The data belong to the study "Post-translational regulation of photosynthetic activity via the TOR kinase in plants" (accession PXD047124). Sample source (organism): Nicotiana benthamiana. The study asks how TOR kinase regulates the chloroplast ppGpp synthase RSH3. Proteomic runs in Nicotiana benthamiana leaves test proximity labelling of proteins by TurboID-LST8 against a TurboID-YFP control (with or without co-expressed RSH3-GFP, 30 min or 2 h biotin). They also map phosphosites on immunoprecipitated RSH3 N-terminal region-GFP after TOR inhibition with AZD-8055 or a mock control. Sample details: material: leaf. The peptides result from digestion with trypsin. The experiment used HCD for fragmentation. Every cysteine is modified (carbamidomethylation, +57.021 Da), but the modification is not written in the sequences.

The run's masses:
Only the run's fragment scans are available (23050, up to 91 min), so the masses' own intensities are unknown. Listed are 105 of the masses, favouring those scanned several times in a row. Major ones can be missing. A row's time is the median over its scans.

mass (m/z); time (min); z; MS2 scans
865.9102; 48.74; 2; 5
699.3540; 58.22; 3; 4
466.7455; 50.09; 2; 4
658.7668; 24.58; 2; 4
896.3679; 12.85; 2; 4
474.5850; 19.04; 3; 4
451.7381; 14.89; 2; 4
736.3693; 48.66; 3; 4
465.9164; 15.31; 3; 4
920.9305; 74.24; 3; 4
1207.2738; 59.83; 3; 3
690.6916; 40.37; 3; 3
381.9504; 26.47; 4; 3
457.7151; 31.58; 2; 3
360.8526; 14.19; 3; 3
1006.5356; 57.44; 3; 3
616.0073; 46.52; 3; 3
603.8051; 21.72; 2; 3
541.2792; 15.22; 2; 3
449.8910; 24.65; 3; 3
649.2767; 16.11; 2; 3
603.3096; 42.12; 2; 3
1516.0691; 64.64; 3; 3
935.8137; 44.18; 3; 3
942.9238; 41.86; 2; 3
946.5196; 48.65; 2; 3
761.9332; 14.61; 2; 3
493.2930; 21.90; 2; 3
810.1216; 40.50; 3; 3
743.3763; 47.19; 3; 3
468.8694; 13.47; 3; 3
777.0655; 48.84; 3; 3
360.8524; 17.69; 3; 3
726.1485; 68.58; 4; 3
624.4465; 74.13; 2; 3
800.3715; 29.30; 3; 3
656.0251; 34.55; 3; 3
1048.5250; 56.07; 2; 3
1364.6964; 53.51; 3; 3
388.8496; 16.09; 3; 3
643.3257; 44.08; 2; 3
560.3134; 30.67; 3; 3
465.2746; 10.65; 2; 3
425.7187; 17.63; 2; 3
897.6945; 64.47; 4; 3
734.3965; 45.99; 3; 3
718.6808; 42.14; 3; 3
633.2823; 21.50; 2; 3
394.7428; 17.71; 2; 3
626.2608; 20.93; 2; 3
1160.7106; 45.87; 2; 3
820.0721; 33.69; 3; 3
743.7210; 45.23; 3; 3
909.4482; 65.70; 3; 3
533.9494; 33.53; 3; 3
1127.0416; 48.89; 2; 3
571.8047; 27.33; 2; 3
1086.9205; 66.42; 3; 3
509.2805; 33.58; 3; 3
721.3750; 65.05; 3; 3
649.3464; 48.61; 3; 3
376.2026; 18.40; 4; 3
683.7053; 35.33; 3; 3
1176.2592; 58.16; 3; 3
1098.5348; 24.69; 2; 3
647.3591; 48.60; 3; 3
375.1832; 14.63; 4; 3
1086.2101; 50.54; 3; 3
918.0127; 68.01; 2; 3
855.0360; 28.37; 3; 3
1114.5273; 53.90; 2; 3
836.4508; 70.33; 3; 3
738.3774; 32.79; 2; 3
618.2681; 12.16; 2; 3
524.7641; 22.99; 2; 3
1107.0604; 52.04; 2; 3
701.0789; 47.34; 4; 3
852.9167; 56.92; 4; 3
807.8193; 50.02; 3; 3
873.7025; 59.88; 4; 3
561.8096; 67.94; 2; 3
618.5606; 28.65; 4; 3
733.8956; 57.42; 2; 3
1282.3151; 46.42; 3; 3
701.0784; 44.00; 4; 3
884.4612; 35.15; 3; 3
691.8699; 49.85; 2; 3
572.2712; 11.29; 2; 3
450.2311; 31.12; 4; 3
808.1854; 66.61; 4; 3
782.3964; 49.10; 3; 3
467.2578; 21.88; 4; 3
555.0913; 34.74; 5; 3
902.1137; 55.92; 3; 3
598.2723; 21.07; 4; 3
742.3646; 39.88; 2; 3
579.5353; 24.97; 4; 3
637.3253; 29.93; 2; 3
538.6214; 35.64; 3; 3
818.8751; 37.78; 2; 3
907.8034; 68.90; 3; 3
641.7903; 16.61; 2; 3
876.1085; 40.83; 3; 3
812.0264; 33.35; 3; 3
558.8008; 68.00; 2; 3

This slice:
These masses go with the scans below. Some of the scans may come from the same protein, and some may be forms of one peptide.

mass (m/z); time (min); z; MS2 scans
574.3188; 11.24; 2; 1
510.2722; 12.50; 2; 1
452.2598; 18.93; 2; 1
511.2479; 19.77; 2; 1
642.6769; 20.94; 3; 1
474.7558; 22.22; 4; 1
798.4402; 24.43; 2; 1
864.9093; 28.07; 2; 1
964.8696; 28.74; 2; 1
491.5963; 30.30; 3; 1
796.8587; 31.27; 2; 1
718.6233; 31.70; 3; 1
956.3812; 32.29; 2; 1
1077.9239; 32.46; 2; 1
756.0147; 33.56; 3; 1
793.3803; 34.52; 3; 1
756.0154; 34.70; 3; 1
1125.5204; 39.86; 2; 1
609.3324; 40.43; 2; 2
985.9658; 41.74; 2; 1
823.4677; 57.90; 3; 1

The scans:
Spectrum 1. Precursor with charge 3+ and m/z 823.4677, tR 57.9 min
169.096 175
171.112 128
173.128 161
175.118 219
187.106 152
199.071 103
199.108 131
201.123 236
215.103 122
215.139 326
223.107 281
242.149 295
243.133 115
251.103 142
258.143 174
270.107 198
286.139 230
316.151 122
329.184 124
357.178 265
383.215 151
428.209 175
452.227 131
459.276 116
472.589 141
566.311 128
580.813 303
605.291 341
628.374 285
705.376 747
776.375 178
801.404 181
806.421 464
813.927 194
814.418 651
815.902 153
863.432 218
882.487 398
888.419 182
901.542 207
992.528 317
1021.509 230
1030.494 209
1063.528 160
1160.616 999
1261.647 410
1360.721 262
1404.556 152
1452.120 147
Sequences that fit:
#1 VDAAVALIELLVTPASVTPASTTTK [probable, 90%]
Assigned peaks:
169.10  internal-PA
171.11  internal-AV
173.13  internal-VT-CO
187.11  a2+
199.11  internal-TP
201.12  internal-VT
215.10  b2+
215.14  internal-IE-CO
242.15  internal-AAV
243.13  internal-IE
258.14  a3+
286.14  b3+
357.18  b4+
580.81  y12++
705.38  y7+
806.42  y8+
882.49  b9+
992.53  y10+
1160.62  y12+
1261.65  y13+
1360.72  y14+

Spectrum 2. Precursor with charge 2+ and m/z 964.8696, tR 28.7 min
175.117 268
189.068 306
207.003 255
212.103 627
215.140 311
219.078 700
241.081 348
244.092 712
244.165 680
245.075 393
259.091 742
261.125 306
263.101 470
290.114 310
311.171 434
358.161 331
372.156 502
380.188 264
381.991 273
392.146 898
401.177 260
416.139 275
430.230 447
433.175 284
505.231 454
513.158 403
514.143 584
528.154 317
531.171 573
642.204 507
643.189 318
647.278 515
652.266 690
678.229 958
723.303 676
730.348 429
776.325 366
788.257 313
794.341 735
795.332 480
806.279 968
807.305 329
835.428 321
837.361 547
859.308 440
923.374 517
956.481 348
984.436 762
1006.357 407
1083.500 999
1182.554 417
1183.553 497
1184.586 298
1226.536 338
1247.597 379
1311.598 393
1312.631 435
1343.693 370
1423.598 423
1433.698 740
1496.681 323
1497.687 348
Sequences that fit:
#1 FDELM(ox)AAEAEQN(deam)GDNEE [likely, 75%]
#2 FDELM(ox)AAEAEQNGDN(deam)EE [unlikely, 15%]
The peaks do not settle the modification site.
Assigned peaks for the first candidate:
259.09  y2-H2O+
263.10  b2+
358.16  internal-DEL
392.15  b3+
416.14  internal-QN(deam)GD
505.23  b4+
652.27  b5+
678.23  y6+
723.30  b6+
776.33  b7-H2O+
794.34  b7+
806.28  y7+
923.37  b8+
1006.36  y9+

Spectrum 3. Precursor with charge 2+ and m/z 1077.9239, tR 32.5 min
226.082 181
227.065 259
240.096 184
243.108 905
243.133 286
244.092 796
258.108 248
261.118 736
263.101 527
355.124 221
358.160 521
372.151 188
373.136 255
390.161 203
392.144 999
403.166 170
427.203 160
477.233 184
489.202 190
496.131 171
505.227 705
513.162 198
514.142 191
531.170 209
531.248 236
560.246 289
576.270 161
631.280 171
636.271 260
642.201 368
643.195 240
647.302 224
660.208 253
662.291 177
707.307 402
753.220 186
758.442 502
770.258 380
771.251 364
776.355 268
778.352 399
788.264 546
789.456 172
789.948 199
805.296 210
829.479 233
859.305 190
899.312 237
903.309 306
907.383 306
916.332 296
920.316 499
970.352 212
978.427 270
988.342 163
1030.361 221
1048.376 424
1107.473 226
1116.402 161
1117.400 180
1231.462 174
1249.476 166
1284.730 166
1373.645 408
Sequences that fit:
#1 FDELMAAEAEQN(deam)GDNEEQN [probable, 90%]
#2 FDELMAAEAEQNGDN(deam)EEQN [unlikely, 5%]
The peaks do not settle the modification site.
Assigned peaks for the first candidate:
240.10  internal-EQ-H2O
243.11  y2-H2O+
243.13  internal-EL
244.09  y2-NH3+
258.11  internal-EQ
261.12  y2+
263.10  b2+
358.16  internal-DEL
372.15  y3-H2O+
373.14  y3-NH3+
390.16  y3+
392.14  b3+
403.17  internal-MAAE
477.23  a4+
489.20  internal-DELM
505.23  b4+
636.27  b5+
707.31  b6+
778.35  b7+
788.26  y7-NH3+
805.30  y7+
907.38  b8+
920.32  y8+
978.43  b9+
1030.36  y9-H2O+
1048.38  y9+
1107.47  b10+

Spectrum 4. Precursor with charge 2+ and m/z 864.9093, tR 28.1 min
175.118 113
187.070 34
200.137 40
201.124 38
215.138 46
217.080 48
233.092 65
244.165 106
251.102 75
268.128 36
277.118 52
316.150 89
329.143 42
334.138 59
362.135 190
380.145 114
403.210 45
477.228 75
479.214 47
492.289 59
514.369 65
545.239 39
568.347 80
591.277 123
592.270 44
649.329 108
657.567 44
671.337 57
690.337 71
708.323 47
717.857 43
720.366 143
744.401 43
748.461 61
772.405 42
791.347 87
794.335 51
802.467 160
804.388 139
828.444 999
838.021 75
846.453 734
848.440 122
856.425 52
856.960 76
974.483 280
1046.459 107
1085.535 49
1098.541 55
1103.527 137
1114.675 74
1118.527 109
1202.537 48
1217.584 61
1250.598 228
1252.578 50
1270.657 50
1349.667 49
Sequences that fit:
#1 YSEVFEGINVNSNEK [confident, 99%]
Assigned peaks:
233.09  b2-H2O+
251.10  b2+
316.15  internal-SEV
334.14  internal-FEG
362.14  b3-H2O+
380.15  b3+
477.23  y4+
479.21  b4+
591.28  y5+
690.34  y6+
794.34  b7-H2O+
804.39  y7+
974.48  y9+
1085.54  y10-H2O+
1103.53  y10+
1250.60  y11+
1252.58  b11+
1349.67  y12+

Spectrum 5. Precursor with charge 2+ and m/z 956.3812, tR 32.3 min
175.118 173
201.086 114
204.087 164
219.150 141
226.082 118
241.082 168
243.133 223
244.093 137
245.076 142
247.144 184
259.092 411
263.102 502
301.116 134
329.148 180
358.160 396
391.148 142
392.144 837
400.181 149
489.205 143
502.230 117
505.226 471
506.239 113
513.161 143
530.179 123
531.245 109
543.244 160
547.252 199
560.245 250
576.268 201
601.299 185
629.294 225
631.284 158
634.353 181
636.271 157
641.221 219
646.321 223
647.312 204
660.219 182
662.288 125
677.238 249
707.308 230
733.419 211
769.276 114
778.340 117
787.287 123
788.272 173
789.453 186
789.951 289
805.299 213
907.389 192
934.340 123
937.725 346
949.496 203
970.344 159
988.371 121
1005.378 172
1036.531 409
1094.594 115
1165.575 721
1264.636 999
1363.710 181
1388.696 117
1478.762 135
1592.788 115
Compared with scan 3, this peptide measures about 243.09 Da lighter. Recurring here: that scan's b2+, b3+, b4+, b5+, b6+, b7+ and b8+. Shifted by that mass: scan 3's y8+ to 677.24 (y6+ here), y9+ to 805.30 (y7+ here).
Sequences that fit:
#1 FDELMAAEAEQNGDNEE [confident, 99%]
Assigned peaks:
259.09  y2-H2O+
263.10  b2+
329.15  internal-AEQ
358.16  internal-DEL
391.15  y3+
392.14  b3+
489.21  internal-DELM
505.23  b4+
636.27  b5+
660.22  y6-NH3+
677.24  y6+
707.31  b6+
778.34  b7+
787.29  y7-H2O+
788.27  y7-NH3+
805.30  y7+
907.39  b8+
934.34  y8+
1005.38  y9+

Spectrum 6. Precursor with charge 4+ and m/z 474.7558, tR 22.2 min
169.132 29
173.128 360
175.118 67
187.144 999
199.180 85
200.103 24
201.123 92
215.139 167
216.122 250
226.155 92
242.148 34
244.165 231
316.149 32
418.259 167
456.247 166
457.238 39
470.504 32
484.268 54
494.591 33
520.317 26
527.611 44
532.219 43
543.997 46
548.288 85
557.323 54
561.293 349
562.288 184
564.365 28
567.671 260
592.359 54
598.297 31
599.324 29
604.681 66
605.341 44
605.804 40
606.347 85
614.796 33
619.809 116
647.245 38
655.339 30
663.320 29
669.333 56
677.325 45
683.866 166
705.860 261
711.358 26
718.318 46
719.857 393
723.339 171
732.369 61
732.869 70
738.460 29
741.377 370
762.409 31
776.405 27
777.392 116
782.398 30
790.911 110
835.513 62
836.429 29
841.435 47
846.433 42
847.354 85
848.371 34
Sequences that fit:
#1 TLTVDMRDEPGARPIPK [probable, 90%]
Assigned peaks:
173.13  internal-TV-CO
187.14  a2+
201.12  internal-TV
215.14  b2+
226.16  y2-H2O+
244.17  y2+
316.15  internal-TVD
418.26  y8++
456.25  y12+++
494.59  y13+++
527.61  y14+++
532.22  internal-MRDE
561.29  y15+++
683.87  y12++
732.37  y13-H2O++
732.87  y13-NH3++
738.46  y7+
741.38  y13++
782.40  y14-NH3++
790.91  y14++
835.51  y8+
841.44  y15++

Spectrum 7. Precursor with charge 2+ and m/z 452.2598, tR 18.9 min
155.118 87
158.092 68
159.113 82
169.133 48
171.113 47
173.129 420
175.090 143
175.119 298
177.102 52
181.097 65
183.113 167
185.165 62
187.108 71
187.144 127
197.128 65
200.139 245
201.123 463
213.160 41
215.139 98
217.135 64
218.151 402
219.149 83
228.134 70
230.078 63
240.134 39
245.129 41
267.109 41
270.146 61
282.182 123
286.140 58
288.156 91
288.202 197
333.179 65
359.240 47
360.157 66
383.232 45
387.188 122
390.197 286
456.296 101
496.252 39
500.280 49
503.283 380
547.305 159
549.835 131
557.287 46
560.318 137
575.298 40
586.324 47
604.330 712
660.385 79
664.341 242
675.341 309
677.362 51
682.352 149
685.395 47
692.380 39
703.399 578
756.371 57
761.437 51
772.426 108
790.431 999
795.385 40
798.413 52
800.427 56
Sequences that fit:
#1 ISVTLGDAK [confident, 99%]
Assigned peaks:
159.11  internal-SV-CO
171.11  internal-LG
173.13  a2+
183.11  b2-H2O+
187.11  internal-SV
187.14  internal-TL-CO
197.13  internal-TL-H2O
200.14  y2-H2O+
201.12  b2+
215.14  internal-TL
218.15  y2+
270.15  internal-SVT-H2O
282.18  b3-H2O+
286.14  internal-LGD
288.16  internal-SVT
333.18  y3+
383.23  b4-H2O+
387.19  internal-TLGD
390.20  y4+
503.28  y5+
586.32  y6-H2O+
604.33  y6+
685.40  y7-H2O+
703.40  y7+
772.43  y8-H2O+
790.43  y8+

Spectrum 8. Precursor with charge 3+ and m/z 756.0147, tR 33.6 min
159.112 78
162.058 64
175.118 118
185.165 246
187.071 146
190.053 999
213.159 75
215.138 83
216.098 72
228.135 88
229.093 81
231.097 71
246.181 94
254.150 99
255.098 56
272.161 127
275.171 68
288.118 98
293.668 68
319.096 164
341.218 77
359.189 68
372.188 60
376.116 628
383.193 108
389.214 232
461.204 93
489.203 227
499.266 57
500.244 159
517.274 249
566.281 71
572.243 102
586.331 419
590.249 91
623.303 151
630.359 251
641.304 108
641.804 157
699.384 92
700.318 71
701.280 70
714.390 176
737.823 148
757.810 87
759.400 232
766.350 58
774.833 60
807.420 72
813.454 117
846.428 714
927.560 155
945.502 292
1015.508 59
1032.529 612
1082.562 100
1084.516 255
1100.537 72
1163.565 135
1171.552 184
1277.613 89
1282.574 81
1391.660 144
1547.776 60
Sequences that fit:
#1 (ac)-M(ox)EGITEGVNNMSVSEIQNQK [confident, 99%]
Assigned peaks:
162.06  a1+
187.07  internal-EG
190.05  b1+
215.14  internal-IT
229.09  internal-NN
231.10  internal-TE
254.15  internal-GIT-H2O
255.10  b2-CH4SO+
272.16  internal-GIT
275.17  y2+
288.12  internal-TEG
319.10  b2+
372.19  y3-NH3+
376.12  b3+
389.21  y3+
461.20  a4+
489.20  b4+
499.27  y4-H2O+
500.24  y4-NH3+
517.27  y4+
572.24  b5-H2O+
590.25  b5+
630.36  y5+
701.28  b6-H2O+
759.40  y6+
846.43  y7+
945.50  y8+
1015.51  y9-NH3+
1032.53  y9+
1163.57  y10+
1277.61  y11+
1391.66  y12+

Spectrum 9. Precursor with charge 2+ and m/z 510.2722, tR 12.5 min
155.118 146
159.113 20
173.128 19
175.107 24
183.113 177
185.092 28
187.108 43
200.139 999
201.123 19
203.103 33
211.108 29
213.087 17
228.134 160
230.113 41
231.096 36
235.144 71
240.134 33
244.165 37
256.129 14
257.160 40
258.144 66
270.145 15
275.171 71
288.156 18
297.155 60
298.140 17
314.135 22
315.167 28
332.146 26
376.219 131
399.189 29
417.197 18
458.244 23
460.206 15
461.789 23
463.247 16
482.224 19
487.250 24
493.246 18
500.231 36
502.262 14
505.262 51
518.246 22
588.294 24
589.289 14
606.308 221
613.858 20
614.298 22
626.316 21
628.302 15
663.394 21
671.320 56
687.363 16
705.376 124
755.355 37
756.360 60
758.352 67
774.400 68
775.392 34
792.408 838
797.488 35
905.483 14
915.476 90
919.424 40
Sequences that fit:
#1 NISVTETQK [confident, 99%]
Assigned peaks:
159.11  internal-SV-CO
173.13  internal-IS-CO
183.11  internal-IS-H2O
187.11  internal-SV
200.14  a2+
201.12  internal-IS
203.10  internal-TE-CO
211.11  b2-NH3+
213.09  internal-TE-H2O
228.13  b2+
230.11  internal-TQ
231.10  internal-TE
257.16  y2-H2O+
258.14  y2-NH3+
270.15  internal-SVT-H2O
275.17  y2+
288.16  internal-SVT
297.16  b3-H2O+
298.14  b3-NH3+
314.14  internal-TET-H2O
315.17  b3+
332.15  internal-TET
376.22  y3+
417.20  internal-SVTE
460.21  internal-TETQ
487.25  y4-H2O+
505.26  y4+
588.29  y5-H2O+
606.31  y5+
626.32  b6-H2O+
687.36  y6-H2O+
705.38  y6+
774.40  y7-H2O+
792.41  y7+

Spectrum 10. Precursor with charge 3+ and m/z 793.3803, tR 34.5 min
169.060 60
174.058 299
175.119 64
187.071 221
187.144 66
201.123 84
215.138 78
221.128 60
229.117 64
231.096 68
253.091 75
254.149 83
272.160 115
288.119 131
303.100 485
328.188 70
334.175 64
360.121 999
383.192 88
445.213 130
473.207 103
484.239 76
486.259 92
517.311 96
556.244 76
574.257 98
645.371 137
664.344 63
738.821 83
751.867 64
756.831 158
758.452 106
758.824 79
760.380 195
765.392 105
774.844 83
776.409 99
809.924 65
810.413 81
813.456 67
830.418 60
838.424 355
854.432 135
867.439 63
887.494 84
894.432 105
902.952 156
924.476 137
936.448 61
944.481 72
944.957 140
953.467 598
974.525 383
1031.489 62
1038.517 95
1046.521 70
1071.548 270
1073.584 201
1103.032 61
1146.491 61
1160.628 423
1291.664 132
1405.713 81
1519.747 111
Sequences that fit:
#1 (ac)-MEGITEGVNNMSVSEIQNQKK [confident, 99%]
Assigned peaks:
169.06  internal-EG-H2O
174.06  b1+
187.07  internal-EG
187.14  internal-IT-CO
215.14  internal-IT
231.10  internal-TE
254.15  internal-GIT-H2O
272.16  internal-GIT
288.12  internal-TEG
303.10  b2+
360.12  b3+
445.21  a4+
473.21  b4+
517.31  y4+
556.24  b5-H2O+
574.26  b5+
645.37  y5+
751.87  y13-NH3++
758.45  y6+
760.38  y13++
809.92  y14++
838.42  y15++
887.49  y7+
894.43  y16-NH3++
902.95  y16++
944.48  y17-H2O++
944.96  y17-NH3++
953.47  y17++
974.53  y8+
1038.52  y19++
1073.58  y9+
1103.03  y20++
1160.63  y10+
1291.66  y11+
1405.71  y12+
1519.75  y13+

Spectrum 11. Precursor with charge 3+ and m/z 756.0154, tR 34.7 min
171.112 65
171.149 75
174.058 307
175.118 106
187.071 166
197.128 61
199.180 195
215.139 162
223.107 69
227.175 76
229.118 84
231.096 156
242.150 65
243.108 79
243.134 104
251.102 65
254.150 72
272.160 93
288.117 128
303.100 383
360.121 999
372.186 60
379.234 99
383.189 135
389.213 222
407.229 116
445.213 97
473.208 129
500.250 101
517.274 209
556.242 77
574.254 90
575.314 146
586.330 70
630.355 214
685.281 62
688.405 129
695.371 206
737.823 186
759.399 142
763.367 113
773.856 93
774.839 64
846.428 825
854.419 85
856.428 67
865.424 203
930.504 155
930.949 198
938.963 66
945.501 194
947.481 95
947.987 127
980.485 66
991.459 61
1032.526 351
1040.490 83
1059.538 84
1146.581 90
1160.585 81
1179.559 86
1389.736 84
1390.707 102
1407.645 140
The same precursor as scan 8. A modification may sit on another residue here, which would move the fragments between the two sites. Shared peaks include scan 8's y3+, y4+, y5+, y6+, y7+, y8+ and y9+.
Sequences that fit:
#1 (ac)-MEGITEGVNNM(ox)SVSEIQNQK [confident, 99%]
Assigned peaks:
171.11  internal-GI
174.06  b1+
187.07  internal-EG
197.13  internal-IT-H2O
215.14  internal-IT
231.10  internal-TE
242.15  internal-IQ
243.11  internal-QN
243.13  internal-EI
254.15  internal-GIT-H2O
272.16  internal-GIT
288.12  internal-TEG
303.10  b2+
360.12  b3+
372.19  y3-NH3+
389.21  y3+
445.21  a4+
473.21  b4+
500.25  y4-NH3+
517.27  y4+
556.24  b5-H2O+
574.25  b5+
630.36  y5+
685.28  b6-H2O+
759.40  y6+
773.86  y14-NH3++
846.43  y7+
945.50  y8+
1032.53  y9+
1179.56  y10+
1407.65  y12+
Likely also present: LIGSPPGYVGYTEGGQLTEAVR [z=3] - y1+ 175.12, b2+ 227.18, y5+ 575.31, y9+ 930.50, y10+ 1059.54, y11+ 1160.59

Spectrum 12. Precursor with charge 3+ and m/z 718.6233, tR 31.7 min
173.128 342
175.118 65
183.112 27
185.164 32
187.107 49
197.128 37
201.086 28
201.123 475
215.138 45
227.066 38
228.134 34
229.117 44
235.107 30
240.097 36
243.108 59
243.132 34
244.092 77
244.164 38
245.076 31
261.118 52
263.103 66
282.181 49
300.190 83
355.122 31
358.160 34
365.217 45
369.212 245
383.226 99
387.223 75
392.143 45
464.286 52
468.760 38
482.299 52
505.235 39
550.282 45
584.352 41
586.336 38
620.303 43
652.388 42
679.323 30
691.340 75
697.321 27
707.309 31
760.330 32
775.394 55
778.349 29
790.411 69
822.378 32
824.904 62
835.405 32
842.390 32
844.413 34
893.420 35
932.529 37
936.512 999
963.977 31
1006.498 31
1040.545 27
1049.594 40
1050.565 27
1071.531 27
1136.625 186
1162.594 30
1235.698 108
Compared with scan 3, this peptide measures about 0.99 Da lighter. Shared peaks include that scan's b2+, b3+, b4+, b6+, b7+ and y2+.
Sequences that fit:
#1 FDELMAAEAEQNGDNEEQN [probable, 90%]
Assigned peaks:
235.11  a2+
243.11  y2-H2O+
244.09  y2-NH3+
261.12  y2+
263.10  b2+
392.14  b3+
505.24  b4+
707.31  b6+
760.33  b7-H2O+
778.35  b7+

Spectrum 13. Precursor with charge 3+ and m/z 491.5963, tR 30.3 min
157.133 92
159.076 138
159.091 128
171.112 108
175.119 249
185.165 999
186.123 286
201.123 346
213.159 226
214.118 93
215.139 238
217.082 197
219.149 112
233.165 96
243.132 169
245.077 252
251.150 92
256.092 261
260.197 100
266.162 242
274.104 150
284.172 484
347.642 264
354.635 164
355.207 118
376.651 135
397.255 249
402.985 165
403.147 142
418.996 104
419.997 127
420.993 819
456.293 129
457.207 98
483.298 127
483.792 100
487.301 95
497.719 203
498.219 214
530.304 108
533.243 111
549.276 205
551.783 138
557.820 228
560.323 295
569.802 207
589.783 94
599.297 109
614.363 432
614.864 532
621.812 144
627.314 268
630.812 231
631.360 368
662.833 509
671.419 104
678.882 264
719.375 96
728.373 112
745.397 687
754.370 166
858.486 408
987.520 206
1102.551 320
Sequences that fit:
#1 VLGTDELNAYLHK [confident, 99%]
Assigned peaks:
185.17  a2+
213.16  b2+
256.09  internal-GTD-H2O
266.16  y2-H2O+
274.10  internal-GTD
284.17  y2+
397.26  y3+
403.15  internal-GTDE
551.78  y9++
560.32  y4+
621.81  y11-H2O++
630.81  y11++
631.36  y5+
728.37  b7+
745.40  y6+
858.49  y7+
987.52  y8+
1102.55  y9+

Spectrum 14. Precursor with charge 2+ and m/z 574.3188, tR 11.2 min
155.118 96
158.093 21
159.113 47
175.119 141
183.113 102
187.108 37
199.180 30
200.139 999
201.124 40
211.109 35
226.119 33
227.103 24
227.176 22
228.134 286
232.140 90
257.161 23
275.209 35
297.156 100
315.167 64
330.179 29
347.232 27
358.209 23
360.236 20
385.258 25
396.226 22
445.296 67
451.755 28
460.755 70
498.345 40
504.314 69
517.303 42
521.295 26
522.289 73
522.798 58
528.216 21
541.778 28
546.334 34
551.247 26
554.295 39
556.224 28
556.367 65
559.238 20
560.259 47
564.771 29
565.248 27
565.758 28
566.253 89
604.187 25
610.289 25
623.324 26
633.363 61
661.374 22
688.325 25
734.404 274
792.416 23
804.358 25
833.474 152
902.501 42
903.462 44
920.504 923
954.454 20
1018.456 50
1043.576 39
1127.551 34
Relative to scan 9, this peptide measures about 128.09 Da heavier. Shared peaks include that scan's b2+ and b3+. Shifted by that mass: that scan's y3+ to 504.31 (y4+ here), y4+ to 633.36 (y5+ here), y5+ to 734.40 (y6+ here), y6+ to 833.47 (y7+ here), y7+ to 920.50 (y8+ here).
Sequences that fit:
#1 NISVTETQKK [confident, 99%]
Assigned peaks:
159.11  internal-SV-CO
183.11  internal-IS-H2O
187.11  internal-SV
200.14  a2+
201.12  internal-IS
211.11  b2-NH3+
228.13  b2+
257.16  internal-QK
275.21  y2+
297.16  b3-H2O+
315.17  b3+
358.21  internal-TQK
385.26  y3-H2O+
396.23  b4-H2O+
451.76  y8-H2O++
460.76  y8++
504.31  y4+
517.30  y9++
633.36  y5+
734.40  y6+
833.47  y7+
902.50  y8-H2O+
920.50  y8+

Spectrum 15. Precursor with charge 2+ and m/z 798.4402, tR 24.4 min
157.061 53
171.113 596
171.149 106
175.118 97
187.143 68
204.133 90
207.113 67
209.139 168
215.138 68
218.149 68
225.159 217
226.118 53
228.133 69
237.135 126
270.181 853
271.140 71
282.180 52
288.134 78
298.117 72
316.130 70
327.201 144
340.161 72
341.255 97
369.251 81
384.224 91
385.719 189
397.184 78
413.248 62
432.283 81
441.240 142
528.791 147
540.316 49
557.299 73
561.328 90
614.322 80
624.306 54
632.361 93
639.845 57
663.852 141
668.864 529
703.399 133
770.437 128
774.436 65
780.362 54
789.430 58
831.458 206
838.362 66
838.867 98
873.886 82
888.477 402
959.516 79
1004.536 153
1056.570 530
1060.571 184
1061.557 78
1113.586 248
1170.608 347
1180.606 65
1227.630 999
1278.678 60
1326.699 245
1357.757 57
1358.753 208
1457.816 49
Sequences that fit:
#1 VAVVGGGPAGGAAAETLAK [confident, 99%]
Assigned peaks:
171.11  b2+
187.14  internal-TL-CO
215.14  internal-TL
218.15  y2+
226.12  internal-GPA
270.18  b3+
271.14  internal-VGGG
327.20  internal-AVVG
341.26  a4+
369.25  b4+
432.28  y4+
528.79  y12++
540.32  b7+
557.30  y13++
561.33  y5+
614.32  y15++
632.36  y6+
663.85  y16++
703.40  y7+
774.44  y8+
789.43  precursor-H2O++
831.46  y9+
888.48  y10+
959.52  y11+
1056.57  y12+
1113.59  y13+
1170.61  y14+
1227.63  y15+
1326.70  y16+

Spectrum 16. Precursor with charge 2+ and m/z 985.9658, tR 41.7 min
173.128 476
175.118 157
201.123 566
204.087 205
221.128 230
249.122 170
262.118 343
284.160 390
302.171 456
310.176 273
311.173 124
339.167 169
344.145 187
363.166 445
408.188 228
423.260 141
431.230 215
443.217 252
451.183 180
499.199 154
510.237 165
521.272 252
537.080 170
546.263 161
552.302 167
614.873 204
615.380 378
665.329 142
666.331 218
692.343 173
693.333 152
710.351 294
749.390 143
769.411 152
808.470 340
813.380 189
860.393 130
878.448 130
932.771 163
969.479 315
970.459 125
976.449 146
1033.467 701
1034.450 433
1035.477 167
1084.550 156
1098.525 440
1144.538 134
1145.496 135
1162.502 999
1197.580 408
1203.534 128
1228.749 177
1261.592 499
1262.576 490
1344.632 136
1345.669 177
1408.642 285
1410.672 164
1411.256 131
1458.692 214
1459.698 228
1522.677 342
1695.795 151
Sequences that fit:
#1 SITFNFVEGYM(ox)NELYK [confident, 99%]
Assigned peaks:
173.13  a2+
201.12  b2+
221.13  internal-TF-CO
249.12  internal-TF
262.12  internal-FN
284.16  b3-H2O+
302.17  b3+
310.18  y2+
363.17  internal-TFN
423.26  y3+
431.23  b4-H2O+
510.24  internal-TFNF
552.30  y4+
692.34  b6-H2O+
710.35  b6+
813.38  y6+
976.45  y7+
1033.47  y8+
1162.50  y9+
1197.58  y10-CH4SO+
1408.64  y11+
1458.69  y12-CH4SO+
1459.70  y12-CH4SO+ M+1
1522.68  y12+

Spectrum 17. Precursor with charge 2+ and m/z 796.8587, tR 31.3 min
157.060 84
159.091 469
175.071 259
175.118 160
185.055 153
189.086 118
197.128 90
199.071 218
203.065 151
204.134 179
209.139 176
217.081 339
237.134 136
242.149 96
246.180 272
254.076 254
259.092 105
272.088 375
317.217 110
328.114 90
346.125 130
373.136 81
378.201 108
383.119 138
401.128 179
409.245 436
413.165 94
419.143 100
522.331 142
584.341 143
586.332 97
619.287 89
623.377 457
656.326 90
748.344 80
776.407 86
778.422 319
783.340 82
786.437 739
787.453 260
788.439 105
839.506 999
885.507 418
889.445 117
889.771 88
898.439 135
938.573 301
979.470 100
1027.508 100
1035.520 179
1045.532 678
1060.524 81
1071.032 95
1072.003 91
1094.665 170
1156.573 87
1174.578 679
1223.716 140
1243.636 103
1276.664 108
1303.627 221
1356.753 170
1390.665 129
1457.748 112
Sequences that fit:
#1 DSSEECVYTLYVK [confident, 99%]
Assigned peaks:
175.07  a2+
185.06  b2-H2O+
189.09  internal-SE-CO
199.07  internal-SE-H2O
203.07  b2+
217.08  internal-SE
246.18  y2+
259.09  internal-EE
272.09  b3-H2O+
328.11  internal-SEE-H2O
346.13  internal-SEE
378.20  internal-YTL
401.13  b4-H2O+
409.25  y3+
419.14  b4+
522.33  y4+
623.38  y5+
786.44  y6+
885.51  y7+
1027.51  y8-H2O+
1045.53  y8+
1156.57  y9-H2O+
1174.58  y9+
1303.63  y10+
1390.67  y11+

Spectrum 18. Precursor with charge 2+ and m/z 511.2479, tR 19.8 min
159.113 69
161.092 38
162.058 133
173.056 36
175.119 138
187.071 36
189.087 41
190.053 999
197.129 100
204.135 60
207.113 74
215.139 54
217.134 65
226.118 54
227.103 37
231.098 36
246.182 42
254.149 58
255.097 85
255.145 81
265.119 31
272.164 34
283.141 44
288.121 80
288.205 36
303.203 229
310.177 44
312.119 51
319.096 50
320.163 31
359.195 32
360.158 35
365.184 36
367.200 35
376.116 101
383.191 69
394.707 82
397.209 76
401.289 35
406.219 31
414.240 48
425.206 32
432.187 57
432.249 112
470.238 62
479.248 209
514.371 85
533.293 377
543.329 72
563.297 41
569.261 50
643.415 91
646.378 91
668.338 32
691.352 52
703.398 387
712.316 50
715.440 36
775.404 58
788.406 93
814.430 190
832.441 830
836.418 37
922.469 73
Sequences that fit:
#1 (ac)-M(ox)EGITEGVK [confident, 99%]
Assigned peaks:
162.06  a1+
187.07  internal-EG
190.05  b1+
197.13  internal-IT-H2O
215.14  internal-IT
231.10  internal-TE
246.18  y2+
255.10  b2-CH4SO+
288.12  internal-TEG
303.20  y3+
312.12  b3-CH4SO+
319.10  b2+
376.12  b3+
425.21  b4-CH4SO+
432.25  y4+
479.25  precursor-CH4SO++
533.29  y5+
646.38  y6+
703.40  y7+
712.32  b7-CH4SO+
814.43  y8-H2O+
832.44  y8+

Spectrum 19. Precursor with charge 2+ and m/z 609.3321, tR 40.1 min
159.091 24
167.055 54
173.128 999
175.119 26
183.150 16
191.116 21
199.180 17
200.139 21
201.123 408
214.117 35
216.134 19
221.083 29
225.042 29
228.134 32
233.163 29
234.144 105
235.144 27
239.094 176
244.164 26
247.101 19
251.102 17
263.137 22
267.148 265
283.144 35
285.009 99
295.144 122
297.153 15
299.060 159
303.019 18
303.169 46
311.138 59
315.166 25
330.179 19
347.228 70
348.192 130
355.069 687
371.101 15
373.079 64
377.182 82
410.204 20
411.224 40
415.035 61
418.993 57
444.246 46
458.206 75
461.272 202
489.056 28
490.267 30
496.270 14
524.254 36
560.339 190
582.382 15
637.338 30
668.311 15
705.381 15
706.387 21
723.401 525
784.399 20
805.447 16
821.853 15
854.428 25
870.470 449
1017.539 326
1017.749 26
Sequences that fit:
#1 SLFFYVNLSK [confident, 99%]
Assigned peaks:
173.13  a2+
200.14  internal-NL-CO
201.12  b2+
214.12  internal-VN
216.13  y2-H2O+
228.13  internal-NL
234.14  y2+
235.14  internal-YV-CO
263.14  internal-YV
267.15  internal-FF-CO
283.14  internal-FY-CO
295.14  internal-FF
297.15  internal-NLS-H2O
311.14  internal-FY
315.17  internal-NLS
330.18  b3-H2O+
347.23  y3+
348.19  b3+
377.18  internal-YVN
410.20  internal-FYV
444.25  y4-NH3+
458.21  internal-FFY
461.27  y4+
490.27  internal-YVNL
560.34  y5+
723.40  y6+
870.47  y7+
1017.54  y8+

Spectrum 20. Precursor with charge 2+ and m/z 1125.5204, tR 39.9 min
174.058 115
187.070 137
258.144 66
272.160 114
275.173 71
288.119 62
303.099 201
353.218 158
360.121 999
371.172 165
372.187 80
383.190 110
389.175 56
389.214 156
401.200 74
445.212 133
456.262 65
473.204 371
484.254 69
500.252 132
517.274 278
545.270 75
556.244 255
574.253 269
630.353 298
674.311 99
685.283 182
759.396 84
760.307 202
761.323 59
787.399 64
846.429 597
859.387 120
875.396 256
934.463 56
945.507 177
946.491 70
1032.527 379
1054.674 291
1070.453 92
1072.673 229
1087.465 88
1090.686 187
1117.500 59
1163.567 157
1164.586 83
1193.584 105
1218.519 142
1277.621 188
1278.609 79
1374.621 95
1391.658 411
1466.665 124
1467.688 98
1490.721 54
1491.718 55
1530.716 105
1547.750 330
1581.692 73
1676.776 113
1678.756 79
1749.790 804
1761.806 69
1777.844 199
Compared with scan 8, the neutral mass is about 16.00 Da lighter. The peaks in common include that scan's y5+, y6+, y7+, y8+, y9+, y10+, y11+ and y12+. Shifted by that mass: that scan's b1+ to 174.06, b2+ to 303.10, b3+ to 360.12, b4+ to 473.20, b5+ to 574.25.
Sequences that fit:
#1 (ac)-MEGITEGVNNMSVSEIQNQK [confident, 99%]
Assigned peaks:
174.06  b1+
187.07  internal-EG
258.14  y2-NH3+
272.16  internal-GIT
275.17  y2+
288.12  internal-TEG
303.10  b2+
360.12  b3+
372.19  y3-NH3+
389.21  y3+
401.20  internal-EGIT
445.21  a4+
473.20  b4+
500.25  y4-NH3+
517.27  y4+
556.24  b5-H2O+
574.25  b5+
630.35  y5+
685.28  b6-H2O+
759.40  y6+
760.31  b7+
846.43  y7+
859.39  b8+
945.51  y8+
1032.53  y9+
1070.45  b10-NH3+
1087.47  b10+
1163.57  y10+
1218.52  b11+
1277.62  y11+
1374.62  y12-NH3+
1391.66  y12+
1490.72  y13+
1491.72  y13+ M+1
1530.72  y14-NH3+
1547.75  y14+
1676.78  y15+
1777.84  y16+

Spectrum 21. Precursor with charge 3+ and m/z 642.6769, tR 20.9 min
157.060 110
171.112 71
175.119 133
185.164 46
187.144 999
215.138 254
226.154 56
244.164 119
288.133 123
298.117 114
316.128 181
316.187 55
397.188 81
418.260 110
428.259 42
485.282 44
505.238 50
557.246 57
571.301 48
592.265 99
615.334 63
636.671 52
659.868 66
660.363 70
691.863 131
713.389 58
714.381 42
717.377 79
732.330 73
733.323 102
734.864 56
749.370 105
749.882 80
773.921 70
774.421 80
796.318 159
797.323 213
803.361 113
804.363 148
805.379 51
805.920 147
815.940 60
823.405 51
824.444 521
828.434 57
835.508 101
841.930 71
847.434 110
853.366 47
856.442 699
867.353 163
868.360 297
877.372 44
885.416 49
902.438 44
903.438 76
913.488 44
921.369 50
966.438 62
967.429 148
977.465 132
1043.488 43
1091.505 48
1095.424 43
Sequences that fit:
#1 TLTIDM(ox)RDEPGARPIPK [probable, 90%]
Assigned peaks:
187.14  a2+
215.14  b2+
226.15  y2-H2O+
244.16  y2+
316.19  b3+
418.26  y8++
571.30  y15+++
636.67  precursor-H2O+++
659.87  y12-CH4SO++
660.36  y12-CH4SO++ M+1
691.86  y12++
717.38  y13-CH4SO++
749.37  y13++
773.92  y14-CH4SO++
774.42  y14-CH4SO++ M+1
805.92  y14++
824.44  y15-CH4SO++
835.51  y8+
841.93  b15++
847.43  b7+
856.44  y15++
1091.51  b9+

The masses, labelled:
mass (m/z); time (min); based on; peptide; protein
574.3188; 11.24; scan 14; NISVTETQKK; Uncharacterized protein At2g34160-like (A0A1U7VVT8)
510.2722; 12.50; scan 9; NISVTETQK; Uncharacterized protein At2g34160-like (A0A1U7VVT8)
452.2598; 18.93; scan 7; ISVTLGDAK; Lipoxygenase homology domain-containing protein 1-like (A0A1U7XUE2)
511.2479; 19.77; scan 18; (ac)-M(ox)EGITEGVK; Uncharacterized protein At2g34160-like (A0A1U7VVT8)
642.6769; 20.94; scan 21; TLTIDM(ox)RDEPGARPIPK; Uncharacterized protein At2g34160-like (A0A1U7VVT8)
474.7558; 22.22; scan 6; TLTVDMRDEPGARPIPK; a variant or close relative of Uncharacterized protein At2g34160-like (A0A1U7VVT8)
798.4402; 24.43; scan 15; VAVVGGGPAGGAAAETLAK; CHLP
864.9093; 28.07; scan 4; YSEVFEGINVNSNEK; Casein kinase II subunit alpha (A0A1U7YFP7)
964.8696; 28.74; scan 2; FDELM(ox)AAEAEQN(deam)GDNEE (site uncertain); Uncharacterized protein At2g34160-like (A0A1U7VVT8)
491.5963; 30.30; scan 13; VLGTDELNAYLHK; Casein kinase II subunit alpha (A0A1U7YFP7)
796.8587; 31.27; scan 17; DSSEECVYTLYVK; Lipoxygenase homology domain-containing protein 1-like (A0A1U7XUE2)
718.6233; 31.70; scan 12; FDELMAAEAEQNGDNEEQN; Uncharacterized protein At2g34160-like (A0A1U7VVT8)
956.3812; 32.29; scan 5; FDELMAAEAEQNGDNEE; Uncharacterized protein At2g34160-like (A0A1U7VVT8)
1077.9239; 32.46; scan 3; FDELMAAEAEQN(deam)GDNEEQN (site uncertain); Uncharacterized protein At2g34160-like (A0A1U7VVT8)
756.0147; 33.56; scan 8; (ac)-M(ox)EGITEGVNNMSVSEIQNQK; a variant or close relative of Uncharacterized protein At2g34160-like (A0A1U7VVT8)
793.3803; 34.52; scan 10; (ac)-MEGITEGVNNMSVSEIQNQKK; a variant or close relative of Uncharacterized protein At2g34160-like (A0A1U7VVT8)
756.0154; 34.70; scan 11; (ac)-MEGITEGVNNM(ox)SVSEIQNQK; a variant or close relative of Uncharacterized protein At2g34160-like (A0A1U7VVT8)
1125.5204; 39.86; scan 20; (ac)-MEGITEGVNNMSVSEIQNQK; a variant or close relative of Uncharacterized protein At2g34160-like (A0A1U7VVT8)
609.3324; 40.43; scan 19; SLFFYVNLSK; Uncharacterized protein At2g34160-like (A0A1U7VVT8)
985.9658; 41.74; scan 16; SITFNFVEGYM(ox)NELYK; MLP-like protein 43 (A0A5B9Y6Q5)
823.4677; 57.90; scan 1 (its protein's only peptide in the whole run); VDAAVALIELLVTPASVTPASTTTK; Uncharacterized protein LOC107783052 (A0AC58S038) (rests on one peptide)

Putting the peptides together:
- Scans 2, 3, 5, 6, 8, 9, 10, 11, 12, 14, 18, 19, 20 and 21: 10 peptides of Uncharacterized protein At2g34160-like (LOC104222383, A0A1U7VVT8, Nicotiana sylvestris) or of its close relatives.
- Scans 4 and 13: 2 peptides of Casein kinase II subunit alpha (LOC104244028, A0A1U7YFP7, Nicotiana sylvestris). These scans cover residues 45-59 and 243-255 of its 333 residues.
- Scans 7 and 17: 2 peptides of Lipoxygenase homology domain-containing protein 1-like (LOC104242300, A0A1U7XUE2, Nicotiana sylvestris). These scans cover residues 23-35 and 48-56 of its 171 residues.